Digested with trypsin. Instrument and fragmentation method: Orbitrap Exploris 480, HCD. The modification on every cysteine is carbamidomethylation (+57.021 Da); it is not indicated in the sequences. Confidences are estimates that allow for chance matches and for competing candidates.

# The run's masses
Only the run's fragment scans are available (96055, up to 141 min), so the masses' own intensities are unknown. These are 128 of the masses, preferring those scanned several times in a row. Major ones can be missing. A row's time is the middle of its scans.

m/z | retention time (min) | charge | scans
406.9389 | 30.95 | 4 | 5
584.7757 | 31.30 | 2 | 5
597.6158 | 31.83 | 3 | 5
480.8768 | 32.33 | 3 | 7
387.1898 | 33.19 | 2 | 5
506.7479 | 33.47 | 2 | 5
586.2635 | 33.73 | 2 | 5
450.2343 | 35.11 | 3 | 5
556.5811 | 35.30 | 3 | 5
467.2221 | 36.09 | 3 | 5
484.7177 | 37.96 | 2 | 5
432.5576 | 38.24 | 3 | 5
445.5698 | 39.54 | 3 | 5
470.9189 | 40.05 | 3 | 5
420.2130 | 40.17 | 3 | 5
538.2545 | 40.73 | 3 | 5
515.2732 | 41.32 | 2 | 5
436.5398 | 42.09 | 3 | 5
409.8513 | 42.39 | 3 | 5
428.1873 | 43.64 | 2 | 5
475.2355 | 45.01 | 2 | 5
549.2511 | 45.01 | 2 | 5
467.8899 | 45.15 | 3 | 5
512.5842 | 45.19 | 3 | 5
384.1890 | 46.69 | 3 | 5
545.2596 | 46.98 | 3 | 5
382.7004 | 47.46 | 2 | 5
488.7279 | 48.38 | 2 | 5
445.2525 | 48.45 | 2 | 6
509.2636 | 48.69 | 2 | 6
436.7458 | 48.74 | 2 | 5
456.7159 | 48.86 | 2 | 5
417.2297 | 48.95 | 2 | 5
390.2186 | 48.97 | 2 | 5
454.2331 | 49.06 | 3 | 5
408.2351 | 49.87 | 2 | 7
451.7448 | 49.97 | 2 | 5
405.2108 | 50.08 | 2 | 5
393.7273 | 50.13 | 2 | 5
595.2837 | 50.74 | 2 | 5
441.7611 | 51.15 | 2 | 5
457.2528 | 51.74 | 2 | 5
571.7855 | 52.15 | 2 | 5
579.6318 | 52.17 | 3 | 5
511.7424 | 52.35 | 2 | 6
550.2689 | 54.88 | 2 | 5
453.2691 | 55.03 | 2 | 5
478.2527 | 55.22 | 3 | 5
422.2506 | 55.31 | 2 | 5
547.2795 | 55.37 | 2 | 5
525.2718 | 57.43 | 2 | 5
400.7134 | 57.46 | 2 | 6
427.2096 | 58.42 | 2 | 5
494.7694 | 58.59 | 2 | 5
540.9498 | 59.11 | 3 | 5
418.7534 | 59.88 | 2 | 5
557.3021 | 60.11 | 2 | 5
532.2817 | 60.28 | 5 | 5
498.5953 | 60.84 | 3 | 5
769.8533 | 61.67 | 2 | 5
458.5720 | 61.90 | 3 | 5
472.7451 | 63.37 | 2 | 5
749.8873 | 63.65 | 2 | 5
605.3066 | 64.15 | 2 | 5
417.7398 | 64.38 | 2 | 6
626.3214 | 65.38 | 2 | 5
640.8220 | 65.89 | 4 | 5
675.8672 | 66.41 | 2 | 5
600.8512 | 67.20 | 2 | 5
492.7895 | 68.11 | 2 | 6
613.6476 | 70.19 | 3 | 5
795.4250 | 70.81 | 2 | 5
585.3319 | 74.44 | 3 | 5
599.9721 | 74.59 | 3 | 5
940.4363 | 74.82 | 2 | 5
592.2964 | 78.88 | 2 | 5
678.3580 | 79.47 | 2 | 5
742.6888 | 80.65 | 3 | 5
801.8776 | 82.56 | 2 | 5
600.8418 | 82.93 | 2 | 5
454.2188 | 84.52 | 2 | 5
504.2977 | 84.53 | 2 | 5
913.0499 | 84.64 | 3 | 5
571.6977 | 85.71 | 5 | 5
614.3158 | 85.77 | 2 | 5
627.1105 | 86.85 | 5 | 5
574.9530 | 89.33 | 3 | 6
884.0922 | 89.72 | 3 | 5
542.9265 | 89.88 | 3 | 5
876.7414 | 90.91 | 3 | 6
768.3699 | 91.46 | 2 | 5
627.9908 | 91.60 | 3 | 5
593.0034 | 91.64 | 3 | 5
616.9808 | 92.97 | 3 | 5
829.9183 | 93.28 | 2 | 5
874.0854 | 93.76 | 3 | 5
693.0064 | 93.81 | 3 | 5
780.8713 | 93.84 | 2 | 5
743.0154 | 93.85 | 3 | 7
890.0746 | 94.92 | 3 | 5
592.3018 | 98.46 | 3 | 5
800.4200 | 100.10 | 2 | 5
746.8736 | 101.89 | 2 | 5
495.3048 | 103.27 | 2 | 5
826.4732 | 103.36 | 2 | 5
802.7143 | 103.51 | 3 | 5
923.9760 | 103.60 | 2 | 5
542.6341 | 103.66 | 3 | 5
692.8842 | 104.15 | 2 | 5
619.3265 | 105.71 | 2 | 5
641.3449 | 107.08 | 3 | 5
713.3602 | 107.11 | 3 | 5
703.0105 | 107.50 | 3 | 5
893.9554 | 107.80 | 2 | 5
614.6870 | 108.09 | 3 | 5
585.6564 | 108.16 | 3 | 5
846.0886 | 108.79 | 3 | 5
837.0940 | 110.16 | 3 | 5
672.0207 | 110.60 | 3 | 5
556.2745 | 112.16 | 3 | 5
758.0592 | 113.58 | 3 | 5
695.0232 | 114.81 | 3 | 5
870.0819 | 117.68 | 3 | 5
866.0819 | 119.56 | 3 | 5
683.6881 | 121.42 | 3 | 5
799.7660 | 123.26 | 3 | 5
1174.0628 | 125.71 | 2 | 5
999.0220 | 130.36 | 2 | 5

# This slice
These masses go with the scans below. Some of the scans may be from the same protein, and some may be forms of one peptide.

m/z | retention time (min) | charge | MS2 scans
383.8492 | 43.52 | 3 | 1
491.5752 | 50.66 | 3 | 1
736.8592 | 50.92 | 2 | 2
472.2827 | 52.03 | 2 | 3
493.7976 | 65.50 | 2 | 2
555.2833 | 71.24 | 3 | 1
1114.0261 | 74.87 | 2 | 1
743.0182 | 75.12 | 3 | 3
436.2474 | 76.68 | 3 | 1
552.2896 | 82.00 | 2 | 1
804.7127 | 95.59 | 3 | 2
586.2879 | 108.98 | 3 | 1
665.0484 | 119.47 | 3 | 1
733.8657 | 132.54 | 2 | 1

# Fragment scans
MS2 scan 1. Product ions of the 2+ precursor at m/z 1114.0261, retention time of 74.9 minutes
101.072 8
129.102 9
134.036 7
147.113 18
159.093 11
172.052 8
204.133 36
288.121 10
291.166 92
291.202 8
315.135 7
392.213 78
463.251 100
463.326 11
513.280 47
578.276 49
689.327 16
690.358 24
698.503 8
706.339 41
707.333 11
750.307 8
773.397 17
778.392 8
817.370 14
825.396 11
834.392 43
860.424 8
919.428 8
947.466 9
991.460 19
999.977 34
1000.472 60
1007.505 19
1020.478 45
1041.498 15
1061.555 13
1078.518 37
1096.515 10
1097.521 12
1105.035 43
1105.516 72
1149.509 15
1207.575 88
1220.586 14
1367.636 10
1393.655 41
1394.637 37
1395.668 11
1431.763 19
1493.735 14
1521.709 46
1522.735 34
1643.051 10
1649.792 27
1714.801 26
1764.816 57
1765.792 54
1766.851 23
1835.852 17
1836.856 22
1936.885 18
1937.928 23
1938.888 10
Sequence: VEQRPYSFAEWQQDATSGK (99%)
Protein: Branched-chain-amino-acid aminotransferase (ilvE1, Q1MED9, Rhizobium johnstonii)
Fragment ions:
* 147.113 = y1
* 204.133 = y2
* 291.166 = y3
* 392.213 = y4
* 463.251 = y5
* 578.276 = y6
* 706.339 = y7
* 834.392 = y8
* 1020.478 = y9
* 1149.509 = y10
* 1367.636 = y12
* 1714.801 = y15
* 999.977 = y17++
* 513.280 = b4
* 773.397 = b6
* 860.424 = b7
* 1007.505 = b8
* 1078.518 = b9
* 1207.575 = b10
* 1393.655 = b11
* 1521.709 = b12
* 1649.792 = b13
* 825.396 = b13++
* 1764.816 = b14
* 1835.852 = b15
* 1936.885 = b16
* 129.102 = y1-H2O
* 817.370 = y8-NH3
* 991.460 = y17-NH3++
* 1105.035 = parent-H2O++
* 1105.516 = parent-NH3++
* 288.121 = internal DAT
* 101.072 = imm(Q)
* 159.093 = imm(W)
* 1000.472 = y17++ isotope
* 1836.856 = b15 isotope

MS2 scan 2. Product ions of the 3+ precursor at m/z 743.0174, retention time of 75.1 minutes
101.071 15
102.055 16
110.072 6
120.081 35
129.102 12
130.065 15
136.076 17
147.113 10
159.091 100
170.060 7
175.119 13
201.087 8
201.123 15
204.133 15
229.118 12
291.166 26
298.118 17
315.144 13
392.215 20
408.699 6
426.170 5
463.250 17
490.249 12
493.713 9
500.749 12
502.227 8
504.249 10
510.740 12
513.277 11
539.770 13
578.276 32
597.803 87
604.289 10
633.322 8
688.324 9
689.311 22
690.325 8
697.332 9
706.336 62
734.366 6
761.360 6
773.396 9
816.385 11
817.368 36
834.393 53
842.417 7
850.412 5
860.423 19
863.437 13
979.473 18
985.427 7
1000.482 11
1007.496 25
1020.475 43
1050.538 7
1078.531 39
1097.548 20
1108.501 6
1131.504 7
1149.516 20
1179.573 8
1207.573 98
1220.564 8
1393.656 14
The same neutral mass as scan 1, in a different charge state and at about the same time. Shared peaks include that scan's y3, y4, y5, y6, y7, y8, y9 and y10.
Sequence: VEQRPYSFAEWQQDATSGK (99%)
Protein: Branched-chain-amino-acid aminotransferase (ilvE1, Q1MED9, Rhizobium johnstonii)
Fragment ions:
* 147.113 = y1
* 204.133 = y2
* 291.166 = y3
* 392.215 = y4
* 463.250 = y5
* 578.276 = y6
* 706.336 = y7
* 834.393 = y8
* 1020.475 = y9
* 510.740 = y9++
* 1149.516 = y10
* 1220.564 = y11
* 229.118 = b2
* 513.277 = b4
* 773.396 = b6
* 860.423 = b7
* 1007.496 = b8
* 504.249 = b8++
* 1078.531 = b9
* 539.770 = b9++
* 1207.573 = b10
* 604.289 = b10++
* 1393.656 = b11
* 697.332 = b11++
* 761.360 = b12++
* 129.102 = y1-H2O
* 688.324 = y7-H2O
* 689.311 = y7-NH3
* 816.385 = y8-H2O
* 817.368 = y8-NH3
* 408.699 = y8-H2O++
* 502.227 = y9-NH3++
* 1131.504 = y10-H2O
* 842.417 = b7-H2O
* 201.123 = a2
* 1050.538 = a9
* 1179.573 = a10
* 201.087 = internal AE
* 315.144 = internal WQ
* 101.071 = imm(Q)
* 102.055 = imm(E)
* 120.081 = imm(F)
* 136.076 = imm(Y)
* 159.091 = imm(W)

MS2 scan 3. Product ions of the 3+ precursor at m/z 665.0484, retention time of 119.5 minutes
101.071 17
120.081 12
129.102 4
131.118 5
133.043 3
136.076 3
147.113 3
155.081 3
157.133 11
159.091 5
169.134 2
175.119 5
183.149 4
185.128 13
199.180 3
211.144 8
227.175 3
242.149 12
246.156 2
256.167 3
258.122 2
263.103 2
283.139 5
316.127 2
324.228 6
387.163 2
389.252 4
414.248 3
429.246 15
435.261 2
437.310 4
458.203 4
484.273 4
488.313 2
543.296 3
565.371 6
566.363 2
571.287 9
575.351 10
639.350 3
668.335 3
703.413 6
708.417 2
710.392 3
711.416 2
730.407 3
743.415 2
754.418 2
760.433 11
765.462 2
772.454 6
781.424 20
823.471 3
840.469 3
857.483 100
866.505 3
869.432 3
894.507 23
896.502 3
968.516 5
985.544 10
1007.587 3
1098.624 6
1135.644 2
Sequence: LAAWEPLILQPGQSVTIR at M+1 (90%)
Protein: D-lyxose ketol-isomerase (RL0648, Q1MLL1, Rhizobium johnstonii)
Fragment ions:
* 175.119 = y1
* 389.252 = y3
* 488.313 = y4
* 575.351 = y5
* 703.413 = y6
* 760.433 = y7
* 857.483 = y8
* 429.246 = y8++
* 985.544 = y9
* 1098.624 = y10
* 711.416 = y13++
* 185.128 = b2
* 256.167 = b3
* 571.287 = b5
* 668.335 = b6
* 781.424 = b7
* 894.507 = b8
* 1007.587 = b9
* 1135.644 = b10
* 743.415 = y7-NH3
* 840.469 = y8-NH3
* 968.516 = y9-NH3
* 484.273 = y9-H2O++
* 157.133 = a2
* 543.296 = a5
* 155.081 = internal PG
* 183.149 = internal PL-CO
* 199.180 = internal LI-CO
* 211.144 = internal PL
* 227.175 = internal LI
* 242.149 = internal LQ
* 258.122 = internal AW
* 283.139 = internal QPG
* 316.127 = internal WE
* 324.228 = internal PLI
* 387.163 = internal AWE
* 437.310 = internal PLIL
* 458.203 = internal AAWE
* 565.371 = internal PLILQ
* 101.071 = imm(Q)
* 159.091 = imm(W)

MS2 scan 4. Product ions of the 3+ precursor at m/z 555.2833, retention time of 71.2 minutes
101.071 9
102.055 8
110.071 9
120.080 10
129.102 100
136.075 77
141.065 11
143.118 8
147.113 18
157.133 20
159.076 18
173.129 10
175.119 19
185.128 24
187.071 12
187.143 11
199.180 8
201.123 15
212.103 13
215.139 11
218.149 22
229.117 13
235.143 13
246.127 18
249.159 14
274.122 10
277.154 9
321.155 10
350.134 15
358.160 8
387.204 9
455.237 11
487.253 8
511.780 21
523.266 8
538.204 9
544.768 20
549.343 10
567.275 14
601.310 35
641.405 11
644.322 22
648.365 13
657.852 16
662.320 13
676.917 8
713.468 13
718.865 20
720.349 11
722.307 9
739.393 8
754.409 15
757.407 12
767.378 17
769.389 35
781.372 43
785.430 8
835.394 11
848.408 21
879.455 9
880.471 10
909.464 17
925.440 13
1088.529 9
Sequence: ADYLIDTSHSIATTR (99%)
Protein: Dephospho-CoA kinase (coaE, Q1MNF3, Rhizobium johnstonii)
Fragment ions:
* 175.119 = y1
* 648.365 = y6
* 785.430 = y7
* 487.253 = y9++
* 1088.529 = y10
* 544.768 = y10++
* 601.310 = y11++
* 657.852 = y12++
* 187.071 = b2
* 350.134 = b3
* 159.076 = a2
* 110.071 = imm(H)
* 136.075 = imm(Y)
Probable second peptide in the scan: KTIADDIKDVYGEAK, charge 3, m/z 555.96; its peaks: y1 147.113, y2 218.149, y5 567.275, b6 644.322, b7 757.407, y7 781.372, y8 909.464

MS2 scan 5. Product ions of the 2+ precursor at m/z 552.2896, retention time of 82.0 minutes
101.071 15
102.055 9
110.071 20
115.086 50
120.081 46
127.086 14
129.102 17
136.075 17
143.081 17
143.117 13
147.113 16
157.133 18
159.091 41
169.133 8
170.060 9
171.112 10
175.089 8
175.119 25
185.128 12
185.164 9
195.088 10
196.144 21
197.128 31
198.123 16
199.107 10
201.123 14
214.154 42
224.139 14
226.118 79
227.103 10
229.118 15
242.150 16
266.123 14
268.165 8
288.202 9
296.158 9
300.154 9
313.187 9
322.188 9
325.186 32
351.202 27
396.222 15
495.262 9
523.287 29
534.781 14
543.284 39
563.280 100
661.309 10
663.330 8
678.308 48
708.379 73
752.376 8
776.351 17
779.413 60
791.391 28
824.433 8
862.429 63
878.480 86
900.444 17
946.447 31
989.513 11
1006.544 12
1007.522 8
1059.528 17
Sequence: QLALDPDGFK (99%)
Protein: Dephospho-CoA kinase (coaE, Q1MNF3, Rhizobium johnstonii)
Fragment ions:
* 147.113 = y1
* 351.202 = y3
* 563.280 = y5
* 678.308 = y6
* 791.391 = y7
* 862.429 = y8
* 242.150 = b2
* 313.187 = b3
* 129.102 = y1-H2O
* 224.139 = b2-H2O
* 296.158 = b3-NH3
* 523.287 = b5-H2O
* 101.071 = a1
* 214.154 = a2
* 543.284 = parent-H2O++
* 300.154 = internal ALD
* 120.081 = imm(F)

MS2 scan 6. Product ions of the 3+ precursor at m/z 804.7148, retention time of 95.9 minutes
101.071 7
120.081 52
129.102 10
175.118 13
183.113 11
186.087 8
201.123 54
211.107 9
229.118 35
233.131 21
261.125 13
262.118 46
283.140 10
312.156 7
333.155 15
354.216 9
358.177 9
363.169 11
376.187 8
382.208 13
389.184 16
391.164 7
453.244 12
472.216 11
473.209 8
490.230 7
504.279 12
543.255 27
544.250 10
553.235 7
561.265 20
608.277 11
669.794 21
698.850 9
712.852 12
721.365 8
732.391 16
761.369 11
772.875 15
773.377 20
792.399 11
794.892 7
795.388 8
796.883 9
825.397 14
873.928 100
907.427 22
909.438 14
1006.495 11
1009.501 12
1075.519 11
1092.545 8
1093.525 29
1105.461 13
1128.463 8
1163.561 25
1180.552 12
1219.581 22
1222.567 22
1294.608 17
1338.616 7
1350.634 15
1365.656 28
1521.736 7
Sequence: not identified

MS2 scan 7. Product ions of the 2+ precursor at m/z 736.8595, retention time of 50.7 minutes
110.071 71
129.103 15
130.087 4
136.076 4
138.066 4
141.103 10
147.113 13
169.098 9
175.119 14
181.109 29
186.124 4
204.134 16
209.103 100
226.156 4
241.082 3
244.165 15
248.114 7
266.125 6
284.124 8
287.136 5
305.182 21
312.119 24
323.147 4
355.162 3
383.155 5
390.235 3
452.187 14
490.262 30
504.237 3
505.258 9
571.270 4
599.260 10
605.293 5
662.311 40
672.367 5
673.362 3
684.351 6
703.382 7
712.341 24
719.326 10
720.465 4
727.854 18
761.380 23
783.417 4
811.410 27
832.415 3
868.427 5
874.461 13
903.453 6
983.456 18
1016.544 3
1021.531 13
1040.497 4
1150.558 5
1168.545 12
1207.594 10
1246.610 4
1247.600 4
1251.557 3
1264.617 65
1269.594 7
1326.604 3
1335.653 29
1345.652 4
Sequence: HAGGEFLVGDGQTGK (99%)
Protein: Branched-chain-amino-acid aminotransferase (ilvE1, Q1MED9, Rhizobium johnstonii)
Fragment ions:
* 147.113 = y1
* 204.134 = y2
* 305.182 = y3
* 490.262 = y5
* 605.293 = y6
* 662.311 = y7
* 761.380 = y8
* 874.461 = y9
* 1021.531 = y10
* 1207.594 = y12
* 1264.617 = y13
* 1335.653 = y14
* 209.103 = b2
* 266.125 = b3
* 323.147 = b4
* 452.187 = b5
* 599.260 = b6
* 712.341 = b7
* 811.410 = b8
* 868.427 = b9
* 983.456 = b10
* 1168.545 = b12
* 1269.594 = b13
* 1326.604 = b14
* 129.103 = y1-H2O
* 130.087 = y1-NH3
* 186.124 = y2-H2O
* 1246.610 = y13-H2O
* 1247.600 = y13-NH3
* 248.114 = b3-H2O
* 181.109 = a2
* 684.351 = a7
* 783.417 = a8
* 727.854 = parent-H2O++
* 287.136 = internal GQT
* 110.071 = imm(H)

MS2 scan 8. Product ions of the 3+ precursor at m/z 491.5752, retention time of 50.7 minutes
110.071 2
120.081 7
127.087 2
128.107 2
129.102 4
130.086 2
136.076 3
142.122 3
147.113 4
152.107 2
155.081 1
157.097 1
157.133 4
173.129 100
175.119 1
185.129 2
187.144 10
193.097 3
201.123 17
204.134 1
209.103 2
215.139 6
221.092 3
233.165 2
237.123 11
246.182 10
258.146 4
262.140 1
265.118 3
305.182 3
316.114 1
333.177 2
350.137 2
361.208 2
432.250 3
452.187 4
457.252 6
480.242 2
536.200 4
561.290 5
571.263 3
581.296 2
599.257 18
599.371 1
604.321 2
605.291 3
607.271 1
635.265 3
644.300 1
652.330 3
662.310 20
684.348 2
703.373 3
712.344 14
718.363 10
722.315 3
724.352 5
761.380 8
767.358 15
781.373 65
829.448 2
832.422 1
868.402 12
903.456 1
Same neutral mass as scan 7, in a different charge state and at about the same time. The peaks in common include scan 7's b6, b7, y1, y2, y3, y6, y7 and y8.
Sequence: HAGGEFLVGDGQTGK (99%)
Protein: Branched-chain-amino-acid aminotransferase (ilvE1, Q1MED9, Rhizobium johnstonii)
Fragment ions:
* 147.113 = y1
* 204.134 = y2
* 305.182 = y3
* 605.291 = y6
* 662.310 = y7
* 761.380 = y8
* 209.103 = b2
* 452.187 = b5
* 599.257 = b6
* 712.344 = b7
* 129.102 = y1-H2O
* 130.086 = y1-NH3
* 237.123 = y5-NH3++
* 644.300 = y7-H2O
* 571.263 = a6
* 684.348 = a7
* 110.071 = imm(H)
* 120.081 = imm(F)

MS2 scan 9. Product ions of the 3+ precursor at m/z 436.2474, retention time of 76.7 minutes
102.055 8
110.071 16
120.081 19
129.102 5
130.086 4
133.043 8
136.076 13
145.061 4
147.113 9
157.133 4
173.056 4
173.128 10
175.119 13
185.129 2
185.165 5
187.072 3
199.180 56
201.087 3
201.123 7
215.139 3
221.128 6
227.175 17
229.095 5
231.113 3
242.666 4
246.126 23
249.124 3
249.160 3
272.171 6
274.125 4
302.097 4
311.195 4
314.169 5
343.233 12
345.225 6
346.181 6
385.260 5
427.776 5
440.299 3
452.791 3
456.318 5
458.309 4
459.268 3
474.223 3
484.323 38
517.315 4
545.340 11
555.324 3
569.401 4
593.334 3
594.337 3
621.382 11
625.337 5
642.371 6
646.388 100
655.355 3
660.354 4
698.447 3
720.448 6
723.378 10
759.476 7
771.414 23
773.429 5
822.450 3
Sequence: CLEAIVHPLVR (99%)
Protein: Dephospho-CoA kinase (coaE, Q1MNF3, Rhizobium johnstonii)
Fragment ions:
* 175.119 = y1
* 484.323 = y4
* 242.666 = y4++
* 621.382 = y5
* 311.195 = y5++
* 720.448 = y6
* 452.791 = y8++
* 517.315 = y9++
* 274.125 = b2
* 133.043 = a1
* 246.126 = a2
* 314.169 = internal LEA
* 102.055 = imm(E)
* 110.071 = imm(H)
Probable second peptide in the scan: LITSLGIR, charge 2, m/z 436.78; its peaks: b2 227.175, y3 345.225, y4 458.309, y5 545.340, y6 646.388, b7 698.447, y7 759.476

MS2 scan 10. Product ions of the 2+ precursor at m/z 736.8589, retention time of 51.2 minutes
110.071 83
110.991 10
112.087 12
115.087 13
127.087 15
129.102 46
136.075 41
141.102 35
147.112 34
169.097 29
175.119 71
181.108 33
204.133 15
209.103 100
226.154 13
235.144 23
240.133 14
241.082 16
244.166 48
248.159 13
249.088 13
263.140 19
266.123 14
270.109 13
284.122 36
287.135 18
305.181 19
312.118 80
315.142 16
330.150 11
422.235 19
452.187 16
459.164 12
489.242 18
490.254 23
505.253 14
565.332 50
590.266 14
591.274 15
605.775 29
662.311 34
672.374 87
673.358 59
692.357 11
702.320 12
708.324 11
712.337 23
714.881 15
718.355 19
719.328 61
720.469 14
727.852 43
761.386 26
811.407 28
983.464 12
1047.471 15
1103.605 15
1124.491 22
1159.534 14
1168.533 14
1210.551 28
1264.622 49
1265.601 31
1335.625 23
The same neutral mass as scan 8, in a different charge state and at about the same time. Shared peaks include scan 8's b2, b5, b7, y1, y2, y3, y7 and y8.
Sequence: HAGGEFLVGDGQTGK (99%)
Protein: Branched-chain-amino-acid aminotransferase (ilvE1, Q1MED9, Rhizobium johnstonii)
Fragment ions:
* 147.112 = y1
* 204.133 = y2
* 305.181 = y3
* 490.254 = y5
* 662.311 = y7
* 761.386 = y8
* 1264.622 = y13
* 209.103 = b2
* 266.123 = b3
* 452.187 = b5
* 712.337 = b7
* 811.407 = b8
* 983.464 = b10
* 1168.533 = b12
* 129.102 = y1-H2O
* 181.108 = a2
* 727.852 = parent-H2O++
* 287.135 = internal GQT
* 110.071 = imm(H)

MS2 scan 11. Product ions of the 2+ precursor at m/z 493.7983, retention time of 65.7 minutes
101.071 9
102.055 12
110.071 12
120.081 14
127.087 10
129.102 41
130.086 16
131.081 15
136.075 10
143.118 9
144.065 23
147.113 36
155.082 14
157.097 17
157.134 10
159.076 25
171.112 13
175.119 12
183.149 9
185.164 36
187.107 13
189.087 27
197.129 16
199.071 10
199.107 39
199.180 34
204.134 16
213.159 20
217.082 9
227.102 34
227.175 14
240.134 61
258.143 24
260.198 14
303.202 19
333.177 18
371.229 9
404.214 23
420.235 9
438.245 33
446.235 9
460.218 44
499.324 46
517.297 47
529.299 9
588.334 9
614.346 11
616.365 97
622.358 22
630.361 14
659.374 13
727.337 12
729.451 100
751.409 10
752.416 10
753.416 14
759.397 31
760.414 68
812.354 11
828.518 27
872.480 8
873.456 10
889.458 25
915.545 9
Sequence: ASVIVLAGEK (99%)
Protein: Branched-chain-amino-acid aminotransferase (ilvE1, Q1MED9, Rhizobium johnstonii)
Fragment ions:
* 147.113 = y1
* 333.177 = y3
* 404.214 = y4
* 517.297 = y5
* 616.365 = y6
* 729.451 = y7
* 828.518 = y8
* 915.545 = y9
* 159.076 = b2
* 258.143 = b3
* 371.229 = b4
* 129.102 = y1-H2O
* 130.086 = y1-NH3
* 240.134 = b3-H2O
* 131.081 = a2
* 102.055 = imm(E)
Probable second peptide in the scan: IIEAIAEAR, charge 2, m/z 493.29; its peaks: y1 175.119, b2 227.175, y4 446.235, y6 630.361, y7 759.397, y8 872.480

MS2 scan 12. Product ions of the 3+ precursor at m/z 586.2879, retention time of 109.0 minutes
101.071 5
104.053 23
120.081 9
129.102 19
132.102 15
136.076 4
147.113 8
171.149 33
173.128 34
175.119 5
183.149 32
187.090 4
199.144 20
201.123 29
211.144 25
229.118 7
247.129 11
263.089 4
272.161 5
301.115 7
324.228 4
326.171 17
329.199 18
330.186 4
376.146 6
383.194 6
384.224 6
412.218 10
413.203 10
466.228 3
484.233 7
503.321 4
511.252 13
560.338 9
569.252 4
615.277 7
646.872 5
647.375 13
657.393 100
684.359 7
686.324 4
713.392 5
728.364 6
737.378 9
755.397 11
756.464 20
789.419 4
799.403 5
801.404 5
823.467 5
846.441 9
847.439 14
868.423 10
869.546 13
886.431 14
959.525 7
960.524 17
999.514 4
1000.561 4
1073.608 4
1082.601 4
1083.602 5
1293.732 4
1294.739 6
Sequence: not identified
Seems to contain ions of: TVAPTVDAMIVPGSGLVK, charge 3, m/z 585.66; its peaks: y1 147.113, b2 201.123, b3 272.161, y5 503.321, y6 560.338, y7 657.393, b7 684.359, b8 755.397, y8 756.464, y9 869.546, b9 886.431, b10 999.514

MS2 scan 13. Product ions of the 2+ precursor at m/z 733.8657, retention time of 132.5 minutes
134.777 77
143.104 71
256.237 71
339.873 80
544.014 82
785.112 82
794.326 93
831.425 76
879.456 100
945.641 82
Sequence: no confident match

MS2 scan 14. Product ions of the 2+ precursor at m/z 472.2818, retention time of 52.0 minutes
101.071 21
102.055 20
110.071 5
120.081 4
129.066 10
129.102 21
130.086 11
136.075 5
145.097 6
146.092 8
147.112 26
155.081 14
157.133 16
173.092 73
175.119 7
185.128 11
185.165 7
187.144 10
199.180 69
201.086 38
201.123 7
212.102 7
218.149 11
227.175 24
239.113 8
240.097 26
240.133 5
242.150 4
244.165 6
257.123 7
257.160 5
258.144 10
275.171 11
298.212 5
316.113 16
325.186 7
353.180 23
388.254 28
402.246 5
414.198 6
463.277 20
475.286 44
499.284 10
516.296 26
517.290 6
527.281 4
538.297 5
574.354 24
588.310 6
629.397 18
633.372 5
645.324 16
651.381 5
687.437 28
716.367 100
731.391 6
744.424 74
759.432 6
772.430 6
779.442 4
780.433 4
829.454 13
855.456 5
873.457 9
Sequence: QQLVSLQK (99%)
Protein: Branched-chain-amino-acid aminotransferase (ilvE1, Q1MED9, Rhizobium johnstonii)
Fragment ions:
* 147.112 = y1
* 275.171 = y2
* 388.254 = y3
* 475.286 = y4
* 574.354 = y5
* 687.437 = y6
* 257.123 = b2
* 129.102 = y1-H2O
* 130.086 = y1-NH3
* 257.160 = y2-H2O
* 258.144 = y2-NH3
* 239.113 = b2-H2O
* 240.097 = b2-NH3
* 353.180 = b3-NH3
* 538.297 = b5-H2O
* 651.381 = b6-H2O
* 779.442 = b7-H2O
* 101.071 = a1
* 463.277 = parent-H2O++

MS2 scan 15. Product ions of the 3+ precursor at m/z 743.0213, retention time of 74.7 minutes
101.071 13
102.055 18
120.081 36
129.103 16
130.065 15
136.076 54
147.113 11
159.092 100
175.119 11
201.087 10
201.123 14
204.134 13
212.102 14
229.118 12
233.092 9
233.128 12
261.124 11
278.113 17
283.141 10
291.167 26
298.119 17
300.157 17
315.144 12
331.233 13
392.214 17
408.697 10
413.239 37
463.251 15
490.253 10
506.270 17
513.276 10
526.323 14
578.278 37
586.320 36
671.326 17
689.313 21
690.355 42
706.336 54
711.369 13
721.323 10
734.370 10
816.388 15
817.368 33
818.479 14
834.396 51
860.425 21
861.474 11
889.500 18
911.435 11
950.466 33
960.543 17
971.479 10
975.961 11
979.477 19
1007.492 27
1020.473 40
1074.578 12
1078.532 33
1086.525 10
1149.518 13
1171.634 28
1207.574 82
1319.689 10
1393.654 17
Same neutral mass as scan 1, at another charge and at about the same time. Recurring here: that scan's y3, y4, y5, y6, y7, y8, y9 and y10.
Sequence: VEQRPYSFAEWQQDATSGK (99%)
Protein: Branched-chain-amino-acid aminotransferase (ilvE1, Q1MED9, Rhizobium johnstonii)
Fragment ions:
* 147.113 = y1
* 204.134 = y2
* 291.167 = y3
* 392.214 = y4
* 463.251 = y5
* 578.278 = y6
* 706.336 = y7
* 834.396 = y8
* 1020.473 = y9
* 1149.518 = y10
* 229.118 = b2
* 513.276 = b4
* 860.425 = b7
* 1007.492 = b8
* 1078.532 = b9
* 1207.574 = b10
* 1393.654 = b11
* 129.103 = y1-H2O
* 689.313 = y7-NH3
* 816.388 = y8-H2O
* 817.368 = y8-NH3
* 408.697 = y8-H2O++
* 201.123 = a2
* 201.087 = internal AE
* 233.128 = internal PY-CO
* 261.124 = internal PY
* 315.144 = internal WQ
* 101.071 = imm(Q)
* 102.055 = imm(E)
* 120.081 = imm(F)
* 136.076 = imm(Y)
* 159.092 = imm(W)

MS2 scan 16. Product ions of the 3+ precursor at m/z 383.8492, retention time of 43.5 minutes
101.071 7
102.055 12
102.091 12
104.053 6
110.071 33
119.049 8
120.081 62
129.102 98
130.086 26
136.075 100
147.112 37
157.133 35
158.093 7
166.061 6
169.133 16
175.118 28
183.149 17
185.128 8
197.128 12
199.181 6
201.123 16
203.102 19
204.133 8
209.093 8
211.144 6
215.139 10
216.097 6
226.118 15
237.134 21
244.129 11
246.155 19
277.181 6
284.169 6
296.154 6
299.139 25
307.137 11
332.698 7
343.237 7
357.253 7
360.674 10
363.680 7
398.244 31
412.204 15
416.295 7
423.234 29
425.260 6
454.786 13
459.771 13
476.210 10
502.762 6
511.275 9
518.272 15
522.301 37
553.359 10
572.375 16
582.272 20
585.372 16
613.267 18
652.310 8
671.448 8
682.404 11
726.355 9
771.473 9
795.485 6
Sequence: YYPLHDDAR (99%)
Protein: Putative 4-hydroxy-4-methyl-2-oxoglutarate aldolase (RL3857, Q1MCI4, Rhizobium johnstonii)
Fragment ions:
* 175.118 = y1
* 246.155 = y2
* 476.210 = y4
* 613.267 = y5
* 307.137 = y5++
* 726.355 = y6
* 363.680 = y6++
* 412.204 = y7++
* 158.093 = y1-NH3
* 299.139 = a2
* 110.071 = imm(H)
* 136.075 = imm(Y)

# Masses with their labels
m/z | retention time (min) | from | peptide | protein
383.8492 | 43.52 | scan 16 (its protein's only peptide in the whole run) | YYPLHDDAR | Putative 4-hydroxy-4-methyl-2-oxoglutarate aldolase (Q1MCI4) (rests on one peptide)
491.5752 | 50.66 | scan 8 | HAGGEFLVGDGQTGK | ilvE1
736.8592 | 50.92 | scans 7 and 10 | HAGGEFLVGDGQTGK | ilvE1
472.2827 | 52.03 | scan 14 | QQLVSLQK | ilvE1
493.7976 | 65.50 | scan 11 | ASVIVLAGEK | ilvE1
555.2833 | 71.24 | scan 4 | ADYLIDTSHSIATTR | coaE
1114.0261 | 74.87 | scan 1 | VEQRPYSFAEWQQDATSGK | ilvE1
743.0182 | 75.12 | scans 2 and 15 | VEQRPYSFAEWQQDATSGK | ilvE1
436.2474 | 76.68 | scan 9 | CLEAIVHPLVR | coaE
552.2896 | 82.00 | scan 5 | QLALDPDGFK | coaE
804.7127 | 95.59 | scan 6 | unlabelled | -
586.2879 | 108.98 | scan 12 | unlabelled | -
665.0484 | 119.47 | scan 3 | LAAWEPLILQPGQSVTIR at M+1 | D-lyxose ketol-isomerase (Q1MLL1)
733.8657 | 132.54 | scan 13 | unlabelled | -

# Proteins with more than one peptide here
- Scans 1, 2, 7, 8, 10, 11, 14 and 15: 4 peptides of Branched-chain-amino-acid aminotransferase (ilvE1, Q1MED9, Rhizobium johnstonii). These scans cover residues 274-283, 287-305, 326-340 and 347-354 of its 369 residues.
- Scans 4, 5 and 9: 3 peptides of Dephospho-CoA kinase (coaE, Q1MNF3, Rhizobium johnstonii). These scans cover residues 68-88 and 167-181 of its 203 residues.